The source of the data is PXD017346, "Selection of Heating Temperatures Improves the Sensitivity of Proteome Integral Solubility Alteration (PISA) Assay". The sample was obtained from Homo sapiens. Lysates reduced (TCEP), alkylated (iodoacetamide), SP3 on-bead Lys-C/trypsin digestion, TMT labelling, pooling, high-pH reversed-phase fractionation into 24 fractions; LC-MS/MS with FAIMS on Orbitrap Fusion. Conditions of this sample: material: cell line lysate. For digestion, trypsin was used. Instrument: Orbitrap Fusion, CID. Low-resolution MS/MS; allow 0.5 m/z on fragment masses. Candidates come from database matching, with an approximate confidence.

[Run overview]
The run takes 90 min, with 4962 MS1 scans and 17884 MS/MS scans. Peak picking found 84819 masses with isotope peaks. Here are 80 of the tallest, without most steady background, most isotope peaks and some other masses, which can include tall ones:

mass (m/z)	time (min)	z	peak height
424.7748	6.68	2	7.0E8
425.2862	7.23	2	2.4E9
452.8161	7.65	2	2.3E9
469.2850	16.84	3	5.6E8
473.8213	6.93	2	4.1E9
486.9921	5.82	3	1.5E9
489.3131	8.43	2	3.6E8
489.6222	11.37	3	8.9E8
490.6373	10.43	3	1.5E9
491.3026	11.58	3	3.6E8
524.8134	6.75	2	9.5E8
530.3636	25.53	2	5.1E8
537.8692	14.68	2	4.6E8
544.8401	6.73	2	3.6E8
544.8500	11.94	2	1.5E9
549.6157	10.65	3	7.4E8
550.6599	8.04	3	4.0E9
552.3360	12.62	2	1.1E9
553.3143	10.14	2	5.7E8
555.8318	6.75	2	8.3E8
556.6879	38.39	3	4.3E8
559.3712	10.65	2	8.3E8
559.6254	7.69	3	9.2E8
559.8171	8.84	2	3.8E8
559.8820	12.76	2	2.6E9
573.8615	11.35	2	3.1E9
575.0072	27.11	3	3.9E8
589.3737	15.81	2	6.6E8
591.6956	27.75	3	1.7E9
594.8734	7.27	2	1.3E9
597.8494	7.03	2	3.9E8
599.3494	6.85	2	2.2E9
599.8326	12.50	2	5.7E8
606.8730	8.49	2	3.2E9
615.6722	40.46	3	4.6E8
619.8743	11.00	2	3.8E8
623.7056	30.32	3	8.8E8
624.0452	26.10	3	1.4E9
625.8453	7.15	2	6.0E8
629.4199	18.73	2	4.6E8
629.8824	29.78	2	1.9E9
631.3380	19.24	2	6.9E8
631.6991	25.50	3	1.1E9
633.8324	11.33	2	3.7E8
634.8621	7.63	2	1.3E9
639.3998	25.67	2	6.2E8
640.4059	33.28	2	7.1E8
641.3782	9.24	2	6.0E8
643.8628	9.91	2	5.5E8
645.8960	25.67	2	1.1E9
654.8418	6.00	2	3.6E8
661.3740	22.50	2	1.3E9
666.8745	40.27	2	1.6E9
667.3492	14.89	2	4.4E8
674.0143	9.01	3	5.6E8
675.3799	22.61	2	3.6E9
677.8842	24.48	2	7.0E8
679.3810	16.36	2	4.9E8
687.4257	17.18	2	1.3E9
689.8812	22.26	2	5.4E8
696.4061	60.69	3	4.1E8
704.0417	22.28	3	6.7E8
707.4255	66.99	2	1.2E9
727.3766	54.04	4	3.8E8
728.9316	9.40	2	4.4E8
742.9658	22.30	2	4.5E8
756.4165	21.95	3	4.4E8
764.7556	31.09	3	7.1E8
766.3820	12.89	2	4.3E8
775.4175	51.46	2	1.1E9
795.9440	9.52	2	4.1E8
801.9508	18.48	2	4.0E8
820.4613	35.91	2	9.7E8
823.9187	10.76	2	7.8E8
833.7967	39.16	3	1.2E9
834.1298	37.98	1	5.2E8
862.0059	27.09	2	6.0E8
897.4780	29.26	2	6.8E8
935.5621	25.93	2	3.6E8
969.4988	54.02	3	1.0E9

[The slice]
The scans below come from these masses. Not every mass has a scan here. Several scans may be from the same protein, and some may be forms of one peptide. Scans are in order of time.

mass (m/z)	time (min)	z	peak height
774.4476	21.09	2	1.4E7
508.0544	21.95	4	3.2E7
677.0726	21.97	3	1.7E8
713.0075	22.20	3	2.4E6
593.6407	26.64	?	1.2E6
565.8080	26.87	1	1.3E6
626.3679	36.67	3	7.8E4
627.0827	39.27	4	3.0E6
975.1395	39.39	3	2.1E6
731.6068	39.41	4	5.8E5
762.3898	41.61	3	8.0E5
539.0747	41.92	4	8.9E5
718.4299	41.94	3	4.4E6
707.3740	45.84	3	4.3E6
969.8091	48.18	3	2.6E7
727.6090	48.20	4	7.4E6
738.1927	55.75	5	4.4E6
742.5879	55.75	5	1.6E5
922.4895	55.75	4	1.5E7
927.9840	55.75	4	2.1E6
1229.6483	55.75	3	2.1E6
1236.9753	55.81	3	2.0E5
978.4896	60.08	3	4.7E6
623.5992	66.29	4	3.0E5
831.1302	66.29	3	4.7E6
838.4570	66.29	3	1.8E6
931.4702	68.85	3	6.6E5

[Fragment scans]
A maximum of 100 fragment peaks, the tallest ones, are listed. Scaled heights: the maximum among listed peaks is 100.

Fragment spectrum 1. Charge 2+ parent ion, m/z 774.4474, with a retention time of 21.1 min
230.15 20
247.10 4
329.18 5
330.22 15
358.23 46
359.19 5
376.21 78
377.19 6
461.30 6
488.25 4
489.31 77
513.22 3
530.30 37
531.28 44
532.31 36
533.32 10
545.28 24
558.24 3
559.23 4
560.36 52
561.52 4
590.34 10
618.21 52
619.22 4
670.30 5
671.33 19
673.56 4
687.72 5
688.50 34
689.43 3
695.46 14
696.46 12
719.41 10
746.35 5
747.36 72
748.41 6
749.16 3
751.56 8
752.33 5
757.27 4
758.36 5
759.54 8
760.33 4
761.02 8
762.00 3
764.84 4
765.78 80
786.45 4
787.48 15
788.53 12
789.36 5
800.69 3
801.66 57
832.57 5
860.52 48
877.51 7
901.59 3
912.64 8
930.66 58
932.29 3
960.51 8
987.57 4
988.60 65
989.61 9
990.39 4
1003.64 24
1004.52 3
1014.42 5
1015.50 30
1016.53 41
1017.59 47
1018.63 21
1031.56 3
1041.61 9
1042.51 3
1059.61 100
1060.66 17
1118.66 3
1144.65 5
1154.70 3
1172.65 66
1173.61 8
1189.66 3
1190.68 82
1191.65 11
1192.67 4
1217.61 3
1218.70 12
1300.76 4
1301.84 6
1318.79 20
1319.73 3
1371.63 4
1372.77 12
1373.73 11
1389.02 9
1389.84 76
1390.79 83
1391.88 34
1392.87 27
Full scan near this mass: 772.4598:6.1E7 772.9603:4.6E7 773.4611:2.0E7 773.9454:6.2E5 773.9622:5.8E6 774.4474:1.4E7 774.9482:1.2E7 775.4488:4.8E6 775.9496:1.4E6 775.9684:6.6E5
Leading candidate: [+229.1629]-QMEELQALK[+229.1629] (0.99)
Fragment annotation:
  330.22 a1
  358.23 b1
  376.21 y1
  377.19 y1 isotope
  461.30 a2
  489.31 b2 or y2
  530.30 y7 2+
  560.36 y3
  561.52 y3 isotope
  590.34 a3
  618.21 b3
  619.22 b3 isotope
  671.33 y4-NH3
  688.50 y4
  689.43 y4 isotope
  719.41 a4
  747.36 b4
  748.41 b4 isotope
  765.78 parent-H2O 2+
  801.66 y5
  860.52 b5
  912.64 y6-H2O
  930.66 y6
  960.51 a6
  988.60 b6
  989.61 b6 isotope
  1031.56 a7
  1041.61 b7-H2O or y7-H2O
  1059.61 y7
  1060.66 y7 isotope
  1144.65 a8
  1154.70 b8-H2O
  1172.65 b8
  1190.68 y8
  1191.65 y8 isotope

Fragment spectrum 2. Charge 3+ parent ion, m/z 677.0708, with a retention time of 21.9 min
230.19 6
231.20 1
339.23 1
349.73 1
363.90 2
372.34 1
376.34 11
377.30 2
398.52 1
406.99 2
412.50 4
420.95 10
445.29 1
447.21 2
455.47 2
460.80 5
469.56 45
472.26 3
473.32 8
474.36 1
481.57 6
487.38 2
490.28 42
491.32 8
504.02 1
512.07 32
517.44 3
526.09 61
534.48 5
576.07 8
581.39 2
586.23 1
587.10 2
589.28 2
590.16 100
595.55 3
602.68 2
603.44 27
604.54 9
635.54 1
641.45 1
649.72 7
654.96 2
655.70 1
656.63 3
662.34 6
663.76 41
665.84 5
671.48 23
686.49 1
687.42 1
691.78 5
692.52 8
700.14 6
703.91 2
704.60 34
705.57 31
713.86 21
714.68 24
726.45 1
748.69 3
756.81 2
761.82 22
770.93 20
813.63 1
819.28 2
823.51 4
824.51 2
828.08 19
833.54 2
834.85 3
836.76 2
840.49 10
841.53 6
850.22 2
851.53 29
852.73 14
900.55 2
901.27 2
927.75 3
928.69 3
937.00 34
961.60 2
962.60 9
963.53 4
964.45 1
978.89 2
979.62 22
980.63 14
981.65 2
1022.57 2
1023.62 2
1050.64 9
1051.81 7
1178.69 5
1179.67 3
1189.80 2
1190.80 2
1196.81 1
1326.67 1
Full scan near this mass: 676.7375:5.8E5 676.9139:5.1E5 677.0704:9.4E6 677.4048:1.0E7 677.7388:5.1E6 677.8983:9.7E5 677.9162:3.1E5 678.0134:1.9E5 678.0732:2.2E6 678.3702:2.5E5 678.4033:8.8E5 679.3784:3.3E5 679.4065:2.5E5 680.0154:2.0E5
Leading candidate: [+229.1629]-TRPAANPIQFTLNK[+229.1629] (0.99)
Fragment annotation:
  376.34 y1
  377.30 y1 isotope
  420.95 b6 2+
  469.56 b7 2+
  472.26 y2-H2O
  473.32 y2-NH3
  474.36 y2-NH3 isotope
  490.28 y2
  491.32 y2 isotope
  526.09 b8 2+
  590.16 b9 2+
  595.55 y8 2+
  603.44 y3
  604.54 y3 isotope
  663.76 b10 2+
  671.48 parent-H2O 3+
  704.60 y4
  713.86 b11 2+
  714.68 y11-H2O 2+
  770.93 b12 2+
  823.51 b6-NH3
  824.51 b6-NH3 isotope
  840.49 b6
  841.53 b6 isotope
  851.53 y5
  852.73 y5 isotope
  961.60 y6-H2O
  962.60 y6-NH3
  963.53 y6-NH3 isotope
  979.62 y6
  980.63 y6 isotope
  1050.64 b8
  1051.81 b8 isotope
  1178.69 b9
  1179.67 b9 isotope

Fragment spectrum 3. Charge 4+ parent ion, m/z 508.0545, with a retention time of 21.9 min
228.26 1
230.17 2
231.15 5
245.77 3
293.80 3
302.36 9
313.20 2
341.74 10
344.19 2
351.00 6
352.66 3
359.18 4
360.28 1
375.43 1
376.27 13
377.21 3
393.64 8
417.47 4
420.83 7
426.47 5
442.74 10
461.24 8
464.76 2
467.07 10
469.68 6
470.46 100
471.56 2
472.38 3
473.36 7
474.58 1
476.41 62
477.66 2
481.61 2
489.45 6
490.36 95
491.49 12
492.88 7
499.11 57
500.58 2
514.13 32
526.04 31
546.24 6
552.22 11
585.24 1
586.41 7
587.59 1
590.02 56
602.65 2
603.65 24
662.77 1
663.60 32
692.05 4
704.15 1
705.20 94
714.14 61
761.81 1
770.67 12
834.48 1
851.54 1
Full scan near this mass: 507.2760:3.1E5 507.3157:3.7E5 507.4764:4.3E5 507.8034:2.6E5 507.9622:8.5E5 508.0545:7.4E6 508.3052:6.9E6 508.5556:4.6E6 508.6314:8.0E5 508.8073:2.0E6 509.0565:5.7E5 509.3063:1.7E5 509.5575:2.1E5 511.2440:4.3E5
Same neutral mass as scan 2, in a different charge state and at about the same time. Shared peaks include that scan's b8 2+, b9 2+, b10 2+, b11 2+, b12 2+, y1, y2 and y3.
Leading candidate: [+229.1629]-TRPAANPIQFTLNK[+229.1629] (0.99)
Fragment annotation:
  245.77 y2 2+
  302.36 y3 2+
  376.27 y1
  377.21 y1 isotope
  420.83 b6 2+
  426.47 y5 2+
  472.38 y2-H2O
  473.36 y2-NH3
  490.36 y2
  491.49 y2 isotope
  526.04 b8 2+
  590.02 b9 2+
  603.65 y3
  663.60 b10 2+
  714.14 b11 2+
  770.67 b12 2+

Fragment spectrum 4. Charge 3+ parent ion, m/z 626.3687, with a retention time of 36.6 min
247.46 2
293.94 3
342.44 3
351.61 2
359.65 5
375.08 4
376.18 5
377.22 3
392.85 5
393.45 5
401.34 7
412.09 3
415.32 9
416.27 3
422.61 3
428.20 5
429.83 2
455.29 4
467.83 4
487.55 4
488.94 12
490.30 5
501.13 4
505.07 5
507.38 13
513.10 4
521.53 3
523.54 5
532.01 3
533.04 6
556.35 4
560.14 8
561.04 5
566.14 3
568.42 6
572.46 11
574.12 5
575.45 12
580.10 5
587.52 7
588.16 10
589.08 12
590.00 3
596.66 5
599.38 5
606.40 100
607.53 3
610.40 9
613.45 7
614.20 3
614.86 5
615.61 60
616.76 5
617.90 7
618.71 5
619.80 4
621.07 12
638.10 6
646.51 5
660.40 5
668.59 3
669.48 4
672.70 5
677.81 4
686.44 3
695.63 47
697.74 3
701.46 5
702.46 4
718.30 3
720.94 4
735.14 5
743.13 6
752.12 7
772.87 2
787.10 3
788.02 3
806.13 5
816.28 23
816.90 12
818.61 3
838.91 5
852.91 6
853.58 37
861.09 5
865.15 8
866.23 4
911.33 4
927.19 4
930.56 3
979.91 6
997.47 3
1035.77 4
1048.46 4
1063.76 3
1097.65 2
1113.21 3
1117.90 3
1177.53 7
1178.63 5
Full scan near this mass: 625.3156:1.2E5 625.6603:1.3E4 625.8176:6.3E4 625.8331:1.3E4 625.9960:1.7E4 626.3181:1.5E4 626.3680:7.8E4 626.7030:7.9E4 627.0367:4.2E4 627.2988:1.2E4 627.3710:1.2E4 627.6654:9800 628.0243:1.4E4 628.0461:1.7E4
Leading candidate: unknown

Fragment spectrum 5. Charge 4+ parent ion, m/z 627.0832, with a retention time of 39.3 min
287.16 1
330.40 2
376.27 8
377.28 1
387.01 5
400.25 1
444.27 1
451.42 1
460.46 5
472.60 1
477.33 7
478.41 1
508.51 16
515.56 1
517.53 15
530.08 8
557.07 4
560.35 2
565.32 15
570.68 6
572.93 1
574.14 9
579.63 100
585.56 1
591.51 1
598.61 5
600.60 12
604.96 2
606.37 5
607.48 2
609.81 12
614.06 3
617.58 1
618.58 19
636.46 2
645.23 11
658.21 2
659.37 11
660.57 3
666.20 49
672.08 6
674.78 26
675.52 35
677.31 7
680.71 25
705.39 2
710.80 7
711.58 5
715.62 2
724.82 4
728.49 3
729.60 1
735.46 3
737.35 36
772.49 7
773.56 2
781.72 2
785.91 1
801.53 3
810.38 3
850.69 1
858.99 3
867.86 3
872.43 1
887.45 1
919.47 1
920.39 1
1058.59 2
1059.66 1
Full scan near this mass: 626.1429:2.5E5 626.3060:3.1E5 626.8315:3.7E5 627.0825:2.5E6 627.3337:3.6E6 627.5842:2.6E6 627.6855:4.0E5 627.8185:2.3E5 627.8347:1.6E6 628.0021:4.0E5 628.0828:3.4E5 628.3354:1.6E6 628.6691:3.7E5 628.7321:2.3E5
Leading candidate: [+229.1629]-GAMAVIDGNVMAINPSEETK[+229.1629] (0.99)
Fragment annotation:
  376.27 y1
  377.28 y1 isotope
  477.33 y2
  478.41 y2 isotope
  517.53 y7 2+
  560.35 b4
  574.14 y8 2+
  579.63 b10 2+
  606.37 y3
  607.48 y3 isotope
  609.81 y9 2+
  645.23 b11 2+
  659.37 b5
  660.57 b5 isotope
  674.78 y10 2+
  680.71 b12 2+
  735.46 y4
  737.35 b13 2+
  772.49 b6
  773.56 b6 isotope

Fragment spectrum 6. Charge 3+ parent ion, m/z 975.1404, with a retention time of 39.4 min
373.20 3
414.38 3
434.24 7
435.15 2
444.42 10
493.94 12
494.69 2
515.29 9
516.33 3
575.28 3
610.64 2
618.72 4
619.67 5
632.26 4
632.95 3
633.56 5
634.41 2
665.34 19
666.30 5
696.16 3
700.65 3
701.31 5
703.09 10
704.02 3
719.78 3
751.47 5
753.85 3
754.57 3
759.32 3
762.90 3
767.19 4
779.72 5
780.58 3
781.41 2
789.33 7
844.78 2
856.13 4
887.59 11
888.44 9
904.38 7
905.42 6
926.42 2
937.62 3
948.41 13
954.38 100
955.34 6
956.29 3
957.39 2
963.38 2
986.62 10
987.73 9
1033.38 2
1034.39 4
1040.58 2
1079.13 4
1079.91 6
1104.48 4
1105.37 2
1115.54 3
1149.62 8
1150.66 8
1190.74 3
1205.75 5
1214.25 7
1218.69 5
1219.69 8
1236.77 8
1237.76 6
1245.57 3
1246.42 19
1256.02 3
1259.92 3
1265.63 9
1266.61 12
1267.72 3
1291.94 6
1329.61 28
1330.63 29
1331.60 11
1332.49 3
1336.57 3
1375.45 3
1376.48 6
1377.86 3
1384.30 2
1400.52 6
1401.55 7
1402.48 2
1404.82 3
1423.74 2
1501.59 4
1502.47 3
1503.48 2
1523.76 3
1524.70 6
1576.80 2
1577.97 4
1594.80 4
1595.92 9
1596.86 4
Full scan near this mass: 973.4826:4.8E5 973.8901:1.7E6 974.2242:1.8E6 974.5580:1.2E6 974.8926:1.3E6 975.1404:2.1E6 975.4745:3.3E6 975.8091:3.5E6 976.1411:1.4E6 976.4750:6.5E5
Leading candidate: [+229.1629]-IATPFQVYSWTAPQAEHAM[+15.9949]DC[+57.0215]VR (0.99)
Fragment annotation:
  414.38 b2
  434.24 y3
  435.15 y3 isotope
  493.94 b7 2+
  515.29 b3
  516.33 b3 isotope
  665.34 y11 2+
  751.47 y13 2+
  887.59 b6
  904.38 y7
  986.62 b7
  1033.38 y8
  1079.13 b17 2+
  1104.48 y9
  1105.37 y9 isotope
  1149.62 b8
  1218.69 b9-H2O
  1219.69 b9-NH3
  1236.77 b9 or b20-H2O 2+
  1329.61 y11
  1330.63 y11 isotope
  1404.82 b10-H2O
  1501.59 y13
  1502.47 y13 isotope
  1523.76 b11
  1594.80 b12

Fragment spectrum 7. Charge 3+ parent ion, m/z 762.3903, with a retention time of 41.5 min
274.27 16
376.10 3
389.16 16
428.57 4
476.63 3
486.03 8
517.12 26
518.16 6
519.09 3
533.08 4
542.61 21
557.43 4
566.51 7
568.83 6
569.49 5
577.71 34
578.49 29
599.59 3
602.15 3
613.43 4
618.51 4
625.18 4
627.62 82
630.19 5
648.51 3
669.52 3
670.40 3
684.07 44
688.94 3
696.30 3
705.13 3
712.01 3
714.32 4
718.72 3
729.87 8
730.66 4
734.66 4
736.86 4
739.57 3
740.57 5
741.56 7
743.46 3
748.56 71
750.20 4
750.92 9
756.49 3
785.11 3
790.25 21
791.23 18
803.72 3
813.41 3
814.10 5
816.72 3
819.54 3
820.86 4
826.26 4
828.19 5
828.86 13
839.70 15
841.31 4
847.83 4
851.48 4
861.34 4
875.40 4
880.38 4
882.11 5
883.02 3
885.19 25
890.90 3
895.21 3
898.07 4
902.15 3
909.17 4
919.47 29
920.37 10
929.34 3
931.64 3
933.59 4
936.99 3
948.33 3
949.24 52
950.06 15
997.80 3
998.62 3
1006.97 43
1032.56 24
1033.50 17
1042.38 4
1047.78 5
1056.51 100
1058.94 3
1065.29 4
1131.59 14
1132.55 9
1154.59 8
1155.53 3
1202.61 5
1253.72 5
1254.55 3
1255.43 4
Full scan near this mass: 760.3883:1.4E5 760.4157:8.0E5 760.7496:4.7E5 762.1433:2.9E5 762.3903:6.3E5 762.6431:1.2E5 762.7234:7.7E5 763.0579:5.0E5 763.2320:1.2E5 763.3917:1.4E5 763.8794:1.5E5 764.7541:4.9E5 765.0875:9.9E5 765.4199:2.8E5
Leading candidate: [+229.1629]-HTWSN[+0.9840]NLAVLEC[+57.0215]LQDVR (0.70) or [+229.1629]-HTWSNN[+0.9840]LAVLEC[+57.0215]LQDVR (0.30)
The peaks do not settle the modification site.
Fragment annotation, taking the likeliest candidate:
  274.27 y2
  389.16 y3
  517.12 y4 or y8 2+
  542.61 b7 2+
  577.71 b8 2+
  627.62 b9 2+
  684.07 b10 2+
  748.56 b11 2+
  790.25 y6
  828.86 b12 2+
  885.19 b13 2+
  919.47 y7
  920.37 y7 isotope
  949.24 b14 2+
  1006.97 b15 2+
  1032.56 y8
  1033.50 y8 isotope
  1056.51 b16 2+
  1131.59 y9
  1132.55 y9 isotope
  1154.59 b8
  1155.53 b8 isotope
  1202.61 y10
  1253.72 b9
  1254.55 b9 isotope

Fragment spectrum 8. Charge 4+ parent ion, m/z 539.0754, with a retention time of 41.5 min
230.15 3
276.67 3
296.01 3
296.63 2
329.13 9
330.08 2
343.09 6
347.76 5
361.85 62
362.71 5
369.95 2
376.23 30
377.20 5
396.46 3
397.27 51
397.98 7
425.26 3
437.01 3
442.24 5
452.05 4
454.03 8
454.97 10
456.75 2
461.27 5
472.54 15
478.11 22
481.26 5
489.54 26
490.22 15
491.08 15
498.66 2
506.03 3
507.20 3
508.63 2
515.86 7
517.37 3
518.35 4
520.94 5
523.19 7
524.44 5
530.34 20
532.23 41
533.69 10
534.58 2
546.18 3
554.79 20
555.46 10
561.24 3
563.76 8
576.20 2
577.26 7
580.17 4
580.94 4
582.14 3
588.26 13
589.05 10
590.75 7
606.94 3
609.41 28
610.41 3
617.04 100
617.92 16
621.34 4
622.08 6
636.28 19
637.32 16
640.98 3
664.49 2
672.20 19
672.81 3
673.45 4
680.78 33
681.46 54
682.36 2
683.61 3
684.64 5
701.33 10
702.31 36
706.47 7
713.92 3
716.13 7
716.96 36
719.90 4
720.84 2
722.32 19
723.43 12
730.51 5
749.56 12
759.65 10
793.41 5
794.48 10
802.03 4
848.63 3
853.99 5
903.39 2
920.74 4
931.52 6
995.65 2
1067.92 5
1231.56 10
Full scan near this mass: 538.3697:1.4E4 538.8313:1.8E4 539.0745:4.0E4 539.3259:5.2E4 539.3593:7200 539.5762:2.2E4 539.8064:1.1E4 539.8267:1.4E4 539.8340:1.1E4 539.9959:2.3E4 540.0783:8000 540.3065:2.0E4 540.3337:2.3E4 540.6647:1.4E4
Leading candidate: [+229.1629]-APGPGLAQGLPQLHSLVLR (0.99)
Fragment annotation:
  361.85 b6 2+
  478.11 y13 3+
  490.22 b9 2+
  532.23 y9 2+
  588.26 y10 2+
  609.41 b5
  610.41 b5 isotope
  617.04 y11 2+
  680.78 y12 2+
  722.32 b6
  793.41 b7

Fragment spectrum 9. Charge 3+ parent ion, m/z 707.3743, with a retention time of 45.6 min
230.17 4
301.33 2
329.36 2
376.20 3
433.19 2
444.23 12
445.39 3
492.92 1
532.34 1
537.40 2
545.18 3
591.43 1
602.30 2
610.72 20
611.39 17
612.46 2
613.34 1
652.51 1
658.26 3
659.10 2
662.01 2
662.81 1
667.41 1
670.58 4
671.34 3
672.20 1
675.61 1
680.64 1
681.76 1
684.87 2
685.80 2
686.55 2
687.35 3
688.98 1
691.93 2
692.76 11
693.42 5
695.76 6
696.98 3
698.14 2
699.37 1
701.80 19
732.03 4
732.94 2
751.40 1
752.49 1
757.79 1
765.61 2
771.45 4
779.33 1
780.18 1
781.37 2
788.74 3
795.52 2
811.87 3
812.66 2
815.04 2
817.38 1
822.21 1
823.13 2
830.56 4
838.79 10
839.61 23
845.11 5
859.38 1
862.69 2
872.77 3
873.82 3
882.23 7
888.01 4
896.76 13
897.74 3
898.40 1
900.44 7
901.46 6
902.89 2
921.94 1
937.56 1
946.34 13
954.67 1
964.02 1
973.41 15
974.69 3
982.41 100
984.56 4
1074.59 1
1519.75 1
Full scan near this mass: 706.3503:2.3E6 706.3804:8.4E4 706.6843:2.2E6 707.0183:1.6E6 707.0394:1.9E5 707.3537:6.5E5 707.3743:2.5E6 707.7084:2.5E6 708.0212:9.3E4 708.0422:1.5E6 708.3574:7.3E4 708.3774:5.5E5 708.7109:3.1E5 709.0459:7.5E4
Leading candidate: none found

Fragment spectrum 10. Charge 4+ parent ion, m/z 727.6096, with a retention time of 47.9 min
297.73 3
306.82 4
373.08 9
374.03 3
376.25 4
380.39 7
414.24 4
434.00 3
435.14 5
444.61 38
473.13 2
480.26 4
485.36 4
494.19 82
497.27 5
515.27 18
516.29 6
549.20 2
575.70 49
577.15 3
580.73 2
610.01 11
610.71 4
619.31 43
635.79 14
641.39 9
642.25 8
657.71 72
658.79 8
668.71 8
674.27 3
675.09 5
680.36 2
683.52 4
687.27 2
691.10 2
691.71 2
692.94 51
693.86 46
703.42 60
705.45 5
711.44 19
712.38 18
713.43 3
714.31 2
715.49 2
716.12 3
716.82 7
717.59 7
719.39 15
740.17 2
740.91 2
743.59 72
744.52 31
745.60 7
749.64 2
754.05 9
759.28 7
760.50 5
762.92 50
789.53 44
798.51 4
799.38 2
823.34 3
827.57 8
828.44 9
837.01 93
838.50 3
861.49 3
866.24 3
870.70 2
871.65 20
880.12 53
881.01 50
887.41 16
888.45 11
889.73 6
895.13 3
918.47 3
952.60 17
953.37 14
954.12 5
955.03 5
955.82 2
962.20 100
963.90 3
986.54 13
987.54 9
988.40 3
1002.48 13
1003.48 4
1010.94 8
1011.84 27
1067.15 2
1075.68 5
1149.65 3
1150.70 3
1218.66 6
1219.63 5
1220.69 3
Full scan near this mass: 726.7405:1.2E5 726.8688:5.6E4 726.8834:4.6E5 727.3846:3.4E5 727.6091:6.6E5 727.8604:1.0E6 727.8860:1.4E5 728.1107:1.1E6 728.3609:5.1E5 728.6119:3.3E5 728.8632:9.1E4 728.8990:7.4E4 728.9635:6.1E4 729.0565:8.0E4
Against scan 6, this peptide measures about 15.99 Da lighter. Shared peaks include that scan's b2, b3, b6, b7 and b8. Moved by the same mass, divided by the ion's charge: scan 6's y11 2+ to 657.71, y13 2+ to 743.59.
Leading candidate: [+229.1629]-IATPFQVYSWTAPQAEHAMDC[+57.0215]VR (0.99)
Fragment annotation:
  414.24 b2
  444.61 y7 2+ or b6 2+
  515.27 b3
  516.29 b3 isotope
  549.20 y4
  641.39 y16 3+
  657.71 y11 2+
  680.36 y5
  692.94 y12 2+
  743.59 y13 2+
  827.57 y14-H2O 2+
  880.12 y15 2+
  887.41 b6
  952.60 y16-H2O 2+
  986.54 b7
  987.54 b7 isotope
  1149.65 b8
  1218.66 b9-H2O

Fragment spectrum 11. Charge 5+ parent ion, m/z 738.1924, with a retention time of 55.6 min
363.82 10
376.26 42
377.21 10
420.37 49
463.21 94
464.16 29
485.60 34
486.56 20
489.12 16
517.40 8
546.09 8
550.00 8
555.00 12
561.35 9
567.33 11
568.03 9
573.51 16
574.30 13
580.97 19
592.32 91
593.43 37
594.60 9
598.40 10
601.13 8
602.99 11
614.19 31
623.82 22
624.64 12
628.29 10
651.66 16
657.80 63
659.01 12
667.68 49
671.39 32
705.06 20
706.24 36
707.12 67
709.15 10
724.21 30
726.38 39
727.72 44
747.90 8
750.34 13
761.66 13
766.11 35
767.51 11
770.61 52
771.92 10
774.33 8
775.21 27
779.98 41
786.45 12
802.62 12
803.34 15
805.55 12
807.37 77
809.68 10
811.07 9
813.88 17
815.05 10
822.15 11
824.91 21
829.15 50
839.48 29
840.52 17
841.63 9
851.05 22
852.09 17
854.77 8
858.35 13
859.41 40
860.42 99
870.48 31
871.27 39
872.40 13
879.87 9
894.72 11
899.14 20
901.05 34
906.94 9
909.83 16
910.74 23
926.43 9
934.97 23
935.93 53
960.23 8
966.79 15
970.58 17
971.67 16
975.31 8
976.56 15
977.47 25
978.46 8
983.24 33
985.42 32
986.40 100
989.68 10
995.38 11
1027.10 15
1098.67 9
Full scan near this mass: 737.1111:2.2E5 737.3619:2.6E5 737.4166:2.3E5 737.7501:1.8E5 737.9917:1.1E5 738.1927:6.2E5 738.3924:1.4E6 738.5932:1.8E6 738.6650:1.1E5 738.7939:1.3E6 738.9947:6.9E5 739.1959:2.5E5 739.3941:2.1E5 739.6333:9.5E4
Leading candidate: [+229.1629]-LAALQLMQQNASQLETPSSLENGGPSSLESK[+229.1629] (0.99)
Fragment annotation:
  376.26 y1
  377.21 y1 isotope
  463.21 y2
  464.16 y2 isotope
  517.40 y8 2+
  592.32 y3
  593.43 y3 isotope
  598.40 b4
  726.38 b5
  774.33 y5-H2O
  839.48 b6
  840.52 b6 isotope
  859.41 y15 2+
  934.97 b15 2+
  970.58 b7
  976.56 y7
  985.42 b16 2+
  1098.67 b8

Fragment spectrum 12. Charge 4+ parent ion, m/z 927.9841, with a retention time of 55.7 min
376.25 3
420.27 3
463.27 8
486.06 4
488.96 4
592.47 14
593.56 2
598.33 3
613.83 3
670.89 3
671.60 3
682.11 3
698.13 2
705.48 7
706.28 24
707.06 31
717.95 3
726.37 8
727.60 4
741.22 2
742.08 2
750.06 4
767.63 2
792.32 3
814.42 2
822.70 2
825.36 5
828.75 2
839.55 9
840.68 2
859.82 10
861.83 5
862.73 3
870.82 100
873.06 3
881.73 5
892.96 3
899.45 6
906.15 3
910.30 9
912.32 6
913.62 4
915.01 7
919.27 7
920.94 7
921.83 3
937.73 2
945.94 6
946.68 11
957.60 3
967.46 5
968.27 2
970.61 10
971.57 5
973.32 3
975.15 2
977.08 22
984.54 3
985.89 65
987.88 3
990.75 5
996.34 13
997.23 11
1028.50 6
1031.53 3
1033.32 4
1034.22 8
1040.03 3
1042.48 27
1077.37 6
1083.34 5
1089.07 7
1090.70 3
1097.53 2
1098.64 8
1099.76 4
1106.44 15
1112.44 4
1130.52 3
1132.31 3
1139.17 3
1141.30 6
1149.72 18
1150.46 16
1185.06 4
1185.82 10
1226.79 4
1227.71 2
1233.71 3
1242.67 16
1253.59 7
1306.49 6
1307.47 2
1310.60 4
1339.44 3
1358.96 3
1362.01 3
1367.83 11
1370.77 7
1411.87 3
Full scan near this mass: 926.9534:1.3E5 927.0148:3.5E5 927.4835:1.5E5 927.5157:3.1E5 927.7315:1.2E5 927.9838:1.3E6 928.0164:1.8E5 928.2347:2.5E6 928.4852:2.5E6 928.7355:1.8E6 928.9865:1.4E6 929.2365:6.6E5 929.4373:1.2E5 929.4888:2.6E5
Against scan 11, the neutral mass is about 21.98 Da heavier. Shared peaks include scan 11's b4, b5, b6, b7, b8, y1, y2 and y3. Shifted by that mass, divided by the ion's charge: scan 11's y15 2+ to 870.82.
Leading candidate: [+229.1629]-LAALQLMQQNASQLETPSSLENGGPSSLESK[+229.1629] with a sodium ion in place of a proton (+21.982 Da); the site is not settled (0.90)
Fragment annotation:
  376.25 y1
  463.27 y2
  592.47 y3
  593.56 y3 isotope
  598.33 b4
  705.48 y4
  726.37 b5
  839.55 b6
  840.68 b6 isotope
  870.82 y15 2+
  920.94 y16 2+
  970.61 b7
  971.57 b7 isotope
  985.89 y17 2+ or b16 2+
  1034.22 b17 2+
  1042.48 y18 2+
  1098.64 b8
  1099.76 b8 isotope
  1106.44 y19 2+
  1149.72 y20 2+
  1185.06 y21 2+
  1226.79 b9
  1227.71 b9 isotope
  1411.87 b11

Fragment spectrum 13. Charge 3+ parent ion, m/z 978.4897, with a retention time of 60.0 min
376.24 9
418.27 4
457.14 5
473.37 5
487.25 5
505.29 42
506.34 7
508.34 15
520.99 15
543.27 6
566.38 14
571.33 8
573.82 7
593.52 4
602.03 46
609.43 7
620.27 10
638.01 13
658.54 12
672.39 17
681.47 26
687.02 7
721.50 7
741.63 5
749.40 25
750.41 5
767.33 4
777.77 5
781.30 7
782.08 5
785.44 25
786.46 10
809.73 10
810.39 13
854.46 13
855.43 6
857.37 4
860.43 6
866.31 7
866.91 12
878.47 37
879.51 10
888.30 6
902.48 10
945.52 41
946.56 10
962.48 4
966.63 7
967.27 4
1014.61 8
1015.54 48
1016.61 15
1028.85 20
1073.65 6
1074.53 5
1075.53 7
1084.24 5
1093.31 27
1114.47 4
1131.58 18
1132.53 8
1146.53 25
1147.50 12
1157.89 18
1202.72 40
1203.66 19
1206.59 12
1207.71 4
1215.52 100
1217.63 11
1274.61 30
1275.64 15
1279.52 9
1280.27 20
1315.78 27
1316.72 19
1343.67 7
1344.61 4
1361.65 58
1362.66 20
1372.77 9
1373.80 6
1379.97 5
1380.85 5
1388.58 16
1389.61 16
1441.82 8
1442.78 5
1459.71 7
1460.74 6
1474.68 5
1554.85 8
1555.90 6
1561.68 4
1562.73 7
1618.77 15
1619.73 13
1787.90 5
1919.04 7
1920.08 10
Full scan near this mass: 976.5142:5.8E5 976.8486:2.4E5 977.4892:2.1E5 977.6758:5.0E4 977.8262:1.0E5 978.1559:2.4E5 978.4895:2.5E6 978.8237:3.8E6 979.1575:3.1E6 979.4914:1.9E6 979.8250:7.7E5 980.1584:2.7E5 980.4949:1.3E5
Leading candidate: [+229.1629]-NLNTLC[+57.0215]WAIGSISGAMHEEDEK[+229.1629] (0.99)
Fragment annotation:
  376.24 y1
  487.25 y2-H2O
  505.29 y2
  506.34 y2 isotope
  508.34 y6 2+
  543.27 a3
  566.38 b7 2+
  571.33 b3
  573.82 y7 2+
  602.03 y15 3+ or b8 2+
  609.43 y8 2+
  620.27 y3
  638.01 y9 2+
  658.54 b9 2+
  672.39 b4
  681.47 y10 2+
  721.50 b11-H2O 2+
  749.40 y4
  750.41 y4 isotope
  781.30 y12 2+
  785.44 b5
  786.46 b5 isotope
  809.73 y13 2+
  860.43 y5-H2O
  866.91 y14 2+
  878.47 y5
  879.51 y5 isotope
  945.52 b6
  946.56 b6 isotope
  1015.54 y6
  1016.61 y6 isotope
  1028.85 b17 2+
  1084.24 b18-H2O 2+
  1093.31 b18 2+
  1131.58 b7 or y18 2+
  1146.53 y7
  1147.50 y7 isotope
  1157.89 b19 2+
  1202.72 b8
  1203.66 b8 isotope
  1215.52 b20 2+
  1217.63 y8
  1274.61 y9
  1275.64 y9 isotope
  1279.52 b21 2+
  1315.78 b9
  1316.72 b9 isotope
  1343.67 y10-H2O
  1361.65 y10
  1362.66 y10 isotope
  1372.77 b10
  1373.80 b10 isotope
  1441.82 b11-H2O
  1459.71 b11
  1460.74 b11 isotope
  1474.68 y11
  1554.85 b12-H2O
  1555.90 b12-H2O isotope
  1561.68 y12
  1618.77 y13
  1619.73 y13 isotope
  1787.90 b15
  1919.04 b16
  1920.08 b16 isotope

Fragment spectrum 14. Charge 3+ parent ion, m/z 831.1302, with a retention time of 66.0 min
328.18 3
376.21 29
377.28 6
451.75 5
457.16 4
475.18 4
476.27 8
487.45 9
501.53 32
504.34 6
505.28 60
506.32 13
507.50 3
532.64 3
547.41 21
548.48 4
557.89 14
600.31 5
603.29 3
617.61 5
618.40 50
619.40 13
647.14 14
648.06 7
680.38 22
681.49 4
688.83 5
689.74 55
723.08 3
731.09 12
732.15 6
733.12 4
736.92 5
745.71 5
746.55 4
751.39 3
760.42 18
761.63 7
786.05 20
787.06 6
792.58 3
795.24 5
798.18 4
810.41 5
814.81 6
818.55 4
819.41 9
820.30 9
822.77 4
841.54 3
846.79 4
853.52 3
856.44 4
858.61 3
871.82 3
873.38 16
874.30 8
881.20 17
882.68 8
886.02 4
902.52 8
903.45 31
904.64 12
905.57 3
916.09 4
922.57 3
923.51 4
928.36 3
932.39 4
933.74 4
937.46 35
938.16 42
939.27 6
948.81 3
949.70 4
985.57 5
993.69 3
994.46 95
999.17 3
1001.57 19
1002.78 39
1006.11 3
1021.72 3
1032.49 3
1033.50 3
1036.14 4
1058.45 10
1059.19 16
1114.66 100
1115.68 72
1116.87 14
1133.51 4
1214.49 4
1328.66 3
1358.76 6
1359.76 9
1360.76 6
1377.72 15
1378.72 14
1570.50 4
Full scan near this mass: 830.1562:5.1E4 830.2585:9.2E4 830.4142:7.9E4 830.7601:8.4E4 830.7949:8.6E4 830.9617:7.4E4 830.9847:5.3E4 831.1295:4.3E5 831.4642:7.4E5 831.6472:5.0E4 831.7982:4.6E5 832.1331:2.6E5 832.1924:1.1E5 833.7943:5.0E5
Leading candidate: [+229.1629]-FVAPEEVLPFTEGDILEK[+229.1629] (0.99)
Fragment annotation:
  376.21 y1
  476.27 b2
  501.53 b7 2+
  505.28 y2
  506.32 y2 isotope
  547.41 b3
  548.48 b3 isotope
  557.89 b8 2+
  618.40 y3
  619.40 y3 isotope
  680.38 b10 2+ or y10-H2O 2+
  689.74 y10 2+
  786.05 b12-H2O 2+
  881.20 b14 2+
  902.52 b6
  903.45 y6
  904.64 y6 isotope
  937.46 b15 2+
  994.46 b16 2+
  1001.57 b7
  1032.49 y7
  1058.45 b17 2+ or y17 2+
  1114.66 b8
  1115.68 b8 isotope
  1358.76 b10
  1359.76 y10-H2O
  1377.72 y10
  1378.72 y10 isotope

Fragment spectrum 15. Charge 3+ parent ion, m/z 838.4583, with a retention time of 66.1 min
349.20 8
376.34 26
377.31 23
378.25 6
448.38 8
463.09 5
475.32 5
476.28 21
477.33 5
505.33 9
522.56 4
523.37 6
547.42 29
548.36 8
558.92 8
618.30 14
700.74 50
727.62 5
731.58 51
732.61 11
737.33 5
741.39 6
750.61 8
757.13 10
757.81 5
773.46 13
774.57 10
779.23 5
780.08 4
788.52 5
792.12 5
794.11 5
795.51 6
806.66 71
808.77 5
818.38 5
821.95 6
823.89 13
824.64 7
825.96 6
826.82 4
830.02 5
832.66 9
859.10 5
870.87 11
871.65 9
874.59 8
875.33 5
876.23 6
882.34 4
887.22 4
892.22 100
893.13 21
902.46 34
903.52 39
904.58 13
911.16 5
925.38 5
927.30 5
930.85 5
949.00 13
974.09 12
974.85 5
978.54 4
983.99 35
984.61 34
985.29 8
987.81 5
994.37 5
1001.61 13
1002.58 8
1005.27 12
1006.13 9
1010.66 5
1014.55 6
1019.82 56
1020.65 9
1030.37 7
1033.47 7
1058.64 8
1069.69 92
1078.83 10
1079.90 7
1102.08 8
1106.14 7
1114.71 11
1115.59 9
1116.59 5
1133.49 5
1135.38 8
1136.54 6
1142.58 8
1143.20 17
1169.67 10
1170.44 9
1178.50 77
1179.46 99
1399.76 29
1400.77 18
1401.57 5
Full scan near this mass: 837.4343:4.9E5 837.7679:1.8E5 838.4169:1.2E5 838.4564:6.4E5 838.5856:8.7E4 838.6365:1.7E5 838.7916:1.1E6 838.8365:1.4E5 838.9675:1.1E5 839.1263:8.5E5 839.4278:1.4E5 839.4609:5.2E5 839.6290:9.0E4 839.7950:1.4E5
Compared with scan 14, the neutral mass is about 21.98 Da heavier. The peaks in common include scan 14's b2, b3, b6, b7, b8, y1, y2 and y3. Moved by the same mass, divided by the ion's charge: scan 14's b14 2+ to 892.22, b16 2+ to 1005.27, y10 to 1399.76, y10 2+ to 700.74.
Leading candidate: [+229.1629]-FVAPEEVLPFTEGDILEK[+229.1629] + a sodium ion in place of a proton (+21.982 Da) (site open) (0.90)
Fragment annotation:
  349.20 a1
  376.34 y1
  448.38 a2
  476.28 b2
  477.33 b2 isotope
  505.33 y2
  547.42 b3
  548.36 b3 isotope
  618.30 y3
  700.74 y10 2+
  731.58 y4
  732.61 y4 isotope
  757.13 y11 2+
  773.46 b5
  806.66 y12 2+
  823.89 b13 2+
  832.66 parent-H2O 3+
  870.87 y13 2+
  892.22 b14 2+
  902.46 b6
  983.99 y15 2+
  1001.61 b7
  1002.58 b7 isotope
  1005.27 b16 2+
  1019.82 y16 2+
  1114.71 b8
  1115.59 b8 isotope
  1399.76 y10
  1400.77 y10 isotope

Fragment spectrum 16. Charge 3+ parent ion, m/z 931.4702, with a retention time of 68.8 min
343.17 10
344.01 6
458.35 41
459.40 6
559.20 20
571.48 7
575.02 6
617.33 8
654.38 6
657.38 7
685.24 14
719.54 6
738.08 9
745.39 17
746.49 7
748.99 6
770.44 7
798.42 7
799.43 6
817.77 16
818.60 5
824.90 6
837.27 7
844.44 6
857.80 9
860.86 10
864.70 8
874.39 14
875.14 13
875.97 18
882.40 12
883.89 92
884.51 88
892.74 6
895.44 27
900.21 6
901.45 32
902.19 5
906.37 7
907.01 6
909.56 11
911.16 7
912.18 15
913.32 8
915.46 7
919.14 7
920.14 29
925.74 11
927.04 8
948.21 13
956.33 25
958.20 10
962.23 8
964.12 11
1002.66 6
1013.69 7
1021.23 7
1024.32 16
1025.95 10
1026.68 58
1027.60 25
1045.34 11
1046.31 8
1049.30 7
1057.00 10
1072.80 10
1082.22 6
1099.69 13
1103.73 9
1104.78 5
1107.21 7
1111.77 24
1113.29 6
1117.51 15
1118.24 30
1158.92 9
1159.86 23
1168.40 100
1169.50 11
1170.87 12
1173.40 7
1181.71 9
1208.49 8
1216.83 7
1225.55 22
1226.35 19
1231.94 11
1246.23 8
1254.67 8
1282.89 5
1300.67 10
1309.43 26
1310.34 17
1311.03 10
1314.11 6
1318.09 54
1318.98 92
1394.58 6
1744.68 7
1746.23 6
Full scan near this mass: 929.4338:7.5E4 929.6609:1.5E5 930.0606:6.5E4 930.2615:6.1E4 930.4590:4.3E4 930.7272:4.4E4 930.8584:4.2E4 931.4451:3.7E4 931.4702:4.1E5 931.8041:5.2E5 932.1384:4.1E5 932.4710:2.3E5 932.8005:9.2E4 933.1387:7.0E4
Leading candidate: [+229.1629]-LDINLLDNVVNC[+57.0215]LYHGEGAQQR with a sodium ion in place of a proton (+21.982 Da) (unlocalised) (0.90)
Fragment annotation:
  343.17 b1
  458.35 b2
  459.40 b2 isotope
  559.20 y5
  571.48 b3
  738.08 b11 2+
  745.39 y7
  746.49 y7 isotope
  798.42 b5
  817.77 y21 3+ or b12 2+
  874.39 b13 2+
  882.40 y8
  925.74 parent-H2O 3+
  956.33 b14 2+
  1045.34 y9
  1046.31 y9 isotope
  1111.77 y19 2+
  1117.51 b17 2+
  1168.40 y20 2+
  1181.71 b19 2+
  1225.55 y21 2+
  1300.67 b21-H2O 2+ or y11-H2O
  1318.98 y11
  1744.68 y15

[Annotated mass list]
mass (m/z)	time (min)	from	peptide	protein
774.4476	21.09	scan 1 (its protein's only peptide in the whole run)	[+229.1629]-QMEELQALK[+229.1629]	KNSTRN (rests on one peptide)
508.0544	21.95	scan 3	[+229.1629]-TRPAANPIQFTLNK[+229.1629]	RRM1
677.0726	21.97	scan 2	[+229.1629]-TRPAANPIQFTLNK[+229.1629]	RRM1
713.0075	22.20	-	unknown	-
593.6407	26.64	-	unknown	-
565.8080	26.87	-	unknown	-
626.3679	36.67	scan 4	unknown	-
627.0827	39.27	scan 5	[+229.1629]-GAMAVIDGNVMAINPSEETK[+229.1629]	CLUH
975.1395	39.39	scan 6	[+229.1629]-IATPFQVYSWTAPQAEHAM[+15.9949]DC[+57.0215]VR	CLUH
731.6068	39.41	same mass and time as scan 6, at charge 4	[+229.1629]-IATPFQVYSWTAPQAEHAM[+15.9949]DC[+57.0215]VR	CLUH
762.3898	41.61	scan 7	[+229.1629]-HTWSN[+0.9840]NLAVLEC[+57.0215]LQDVR (site uncertain)	GLG1
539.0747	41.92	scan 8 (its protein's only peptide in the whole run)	[+229.1629]-APGPGLAQGLPQLHSLVLR	LRRC47 (rests on one peptide)
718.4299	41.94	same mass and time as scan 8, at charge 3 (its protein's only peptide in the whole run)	[+229.1629]-APGPGLAQGLPQLHSLVLR	LRRC47 (rests on one peptide)
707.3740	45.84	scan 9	unknown	-
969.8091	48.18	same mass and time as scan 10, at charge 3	[+229.1629]-IATPFQVYSWTAPQAEHAMDC[+57.0215]VR	CLUH
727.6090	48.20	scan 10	[+229.1629]-IATPFQVYSWTAPQAEHAMDC[+57.0215]VR	CLUH
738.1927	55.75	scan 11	[+229.1629]-LAALQLMQQNASQLETPSSLENGGPSSLESK[+229.1629]	CLUH
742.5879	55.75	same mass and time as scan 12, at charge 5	[+229.1629]-LAALQLMQQNASQLETPSSLENGGPSSLESK[+229.1629] and a sodium ion in place of a proton (+21.982 Da), position not fixed by the fragments	CLUH
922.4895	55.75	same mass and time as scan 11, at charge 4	[+229.1629]-LAALQLMQQNASQLETPSSLENGGPSSLESK[+229.1629]	CLUH
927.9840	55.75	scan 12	[+229.1629]-LAALQLMQQNASQLETPSSLENGGPSSLESK[+229.1629] with a sodium ion in place of a proton (+21.982 Da); the site is not settled	CLUH
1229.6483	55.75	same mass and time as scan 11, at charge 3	[+229.1629]-LAALQLMQQNASQLETPSSLENGGPSSLESK[+229.1629]	CLUH
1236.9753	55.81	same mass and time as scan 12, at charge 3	[+229.1629]-LAALQLMQQNASQLETPSSLENGGPSSLESK[+229.1629], carrying a sodium ion in place of a proton (+21.982 Da) at an undetermined site	CLUH
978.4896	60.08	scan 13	[+229.1629]-NLNTLC[+57.0215]WAIGSISGAMHEEDEK[+229.1629]	XPO1
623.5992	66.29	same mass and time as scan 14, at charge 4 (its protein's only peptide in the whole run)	[+229.1629]-FVAPEEVLPFTEGDILEK[+229.1629]	EIF2B2 (rests on one peptide)
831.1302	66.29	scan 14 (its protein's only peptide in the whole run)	[+229.1629]-FVAPEEVLPFTEGDILEK[+229.1629]	EIF2B2 (rests on one peptide)
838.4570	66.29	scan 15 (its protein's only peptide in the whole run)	[+229.1629]-FVAPEEVLPFTEGDILEK[+229.1629] with a sodium ion in place of a proton (+21.982 Da); the site is not settled	EIF2B2 (rests on one peptide)
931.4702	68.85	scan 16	[+229.1629]-LDINLLDNVVNC[+57.0215]LYHGEGAQQR, carrying a sodium ion in place of a proton (+21.982 Da) at an undetermined site	XPO1

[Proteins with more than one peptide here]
- Scans 5, 6, 10, 11 and 12: 3 peptides of Clustered mitochondria protein homolog (CLUH, O75153). These scans cover residues 313-335, 396-415 and 623-653 of its 1309 residues.
- Scans 13 and 16: 2 peptides of Exportin-1 (XPO1, O14980). These scans cover residues 23-44 and 493-514 of its 1071 residues.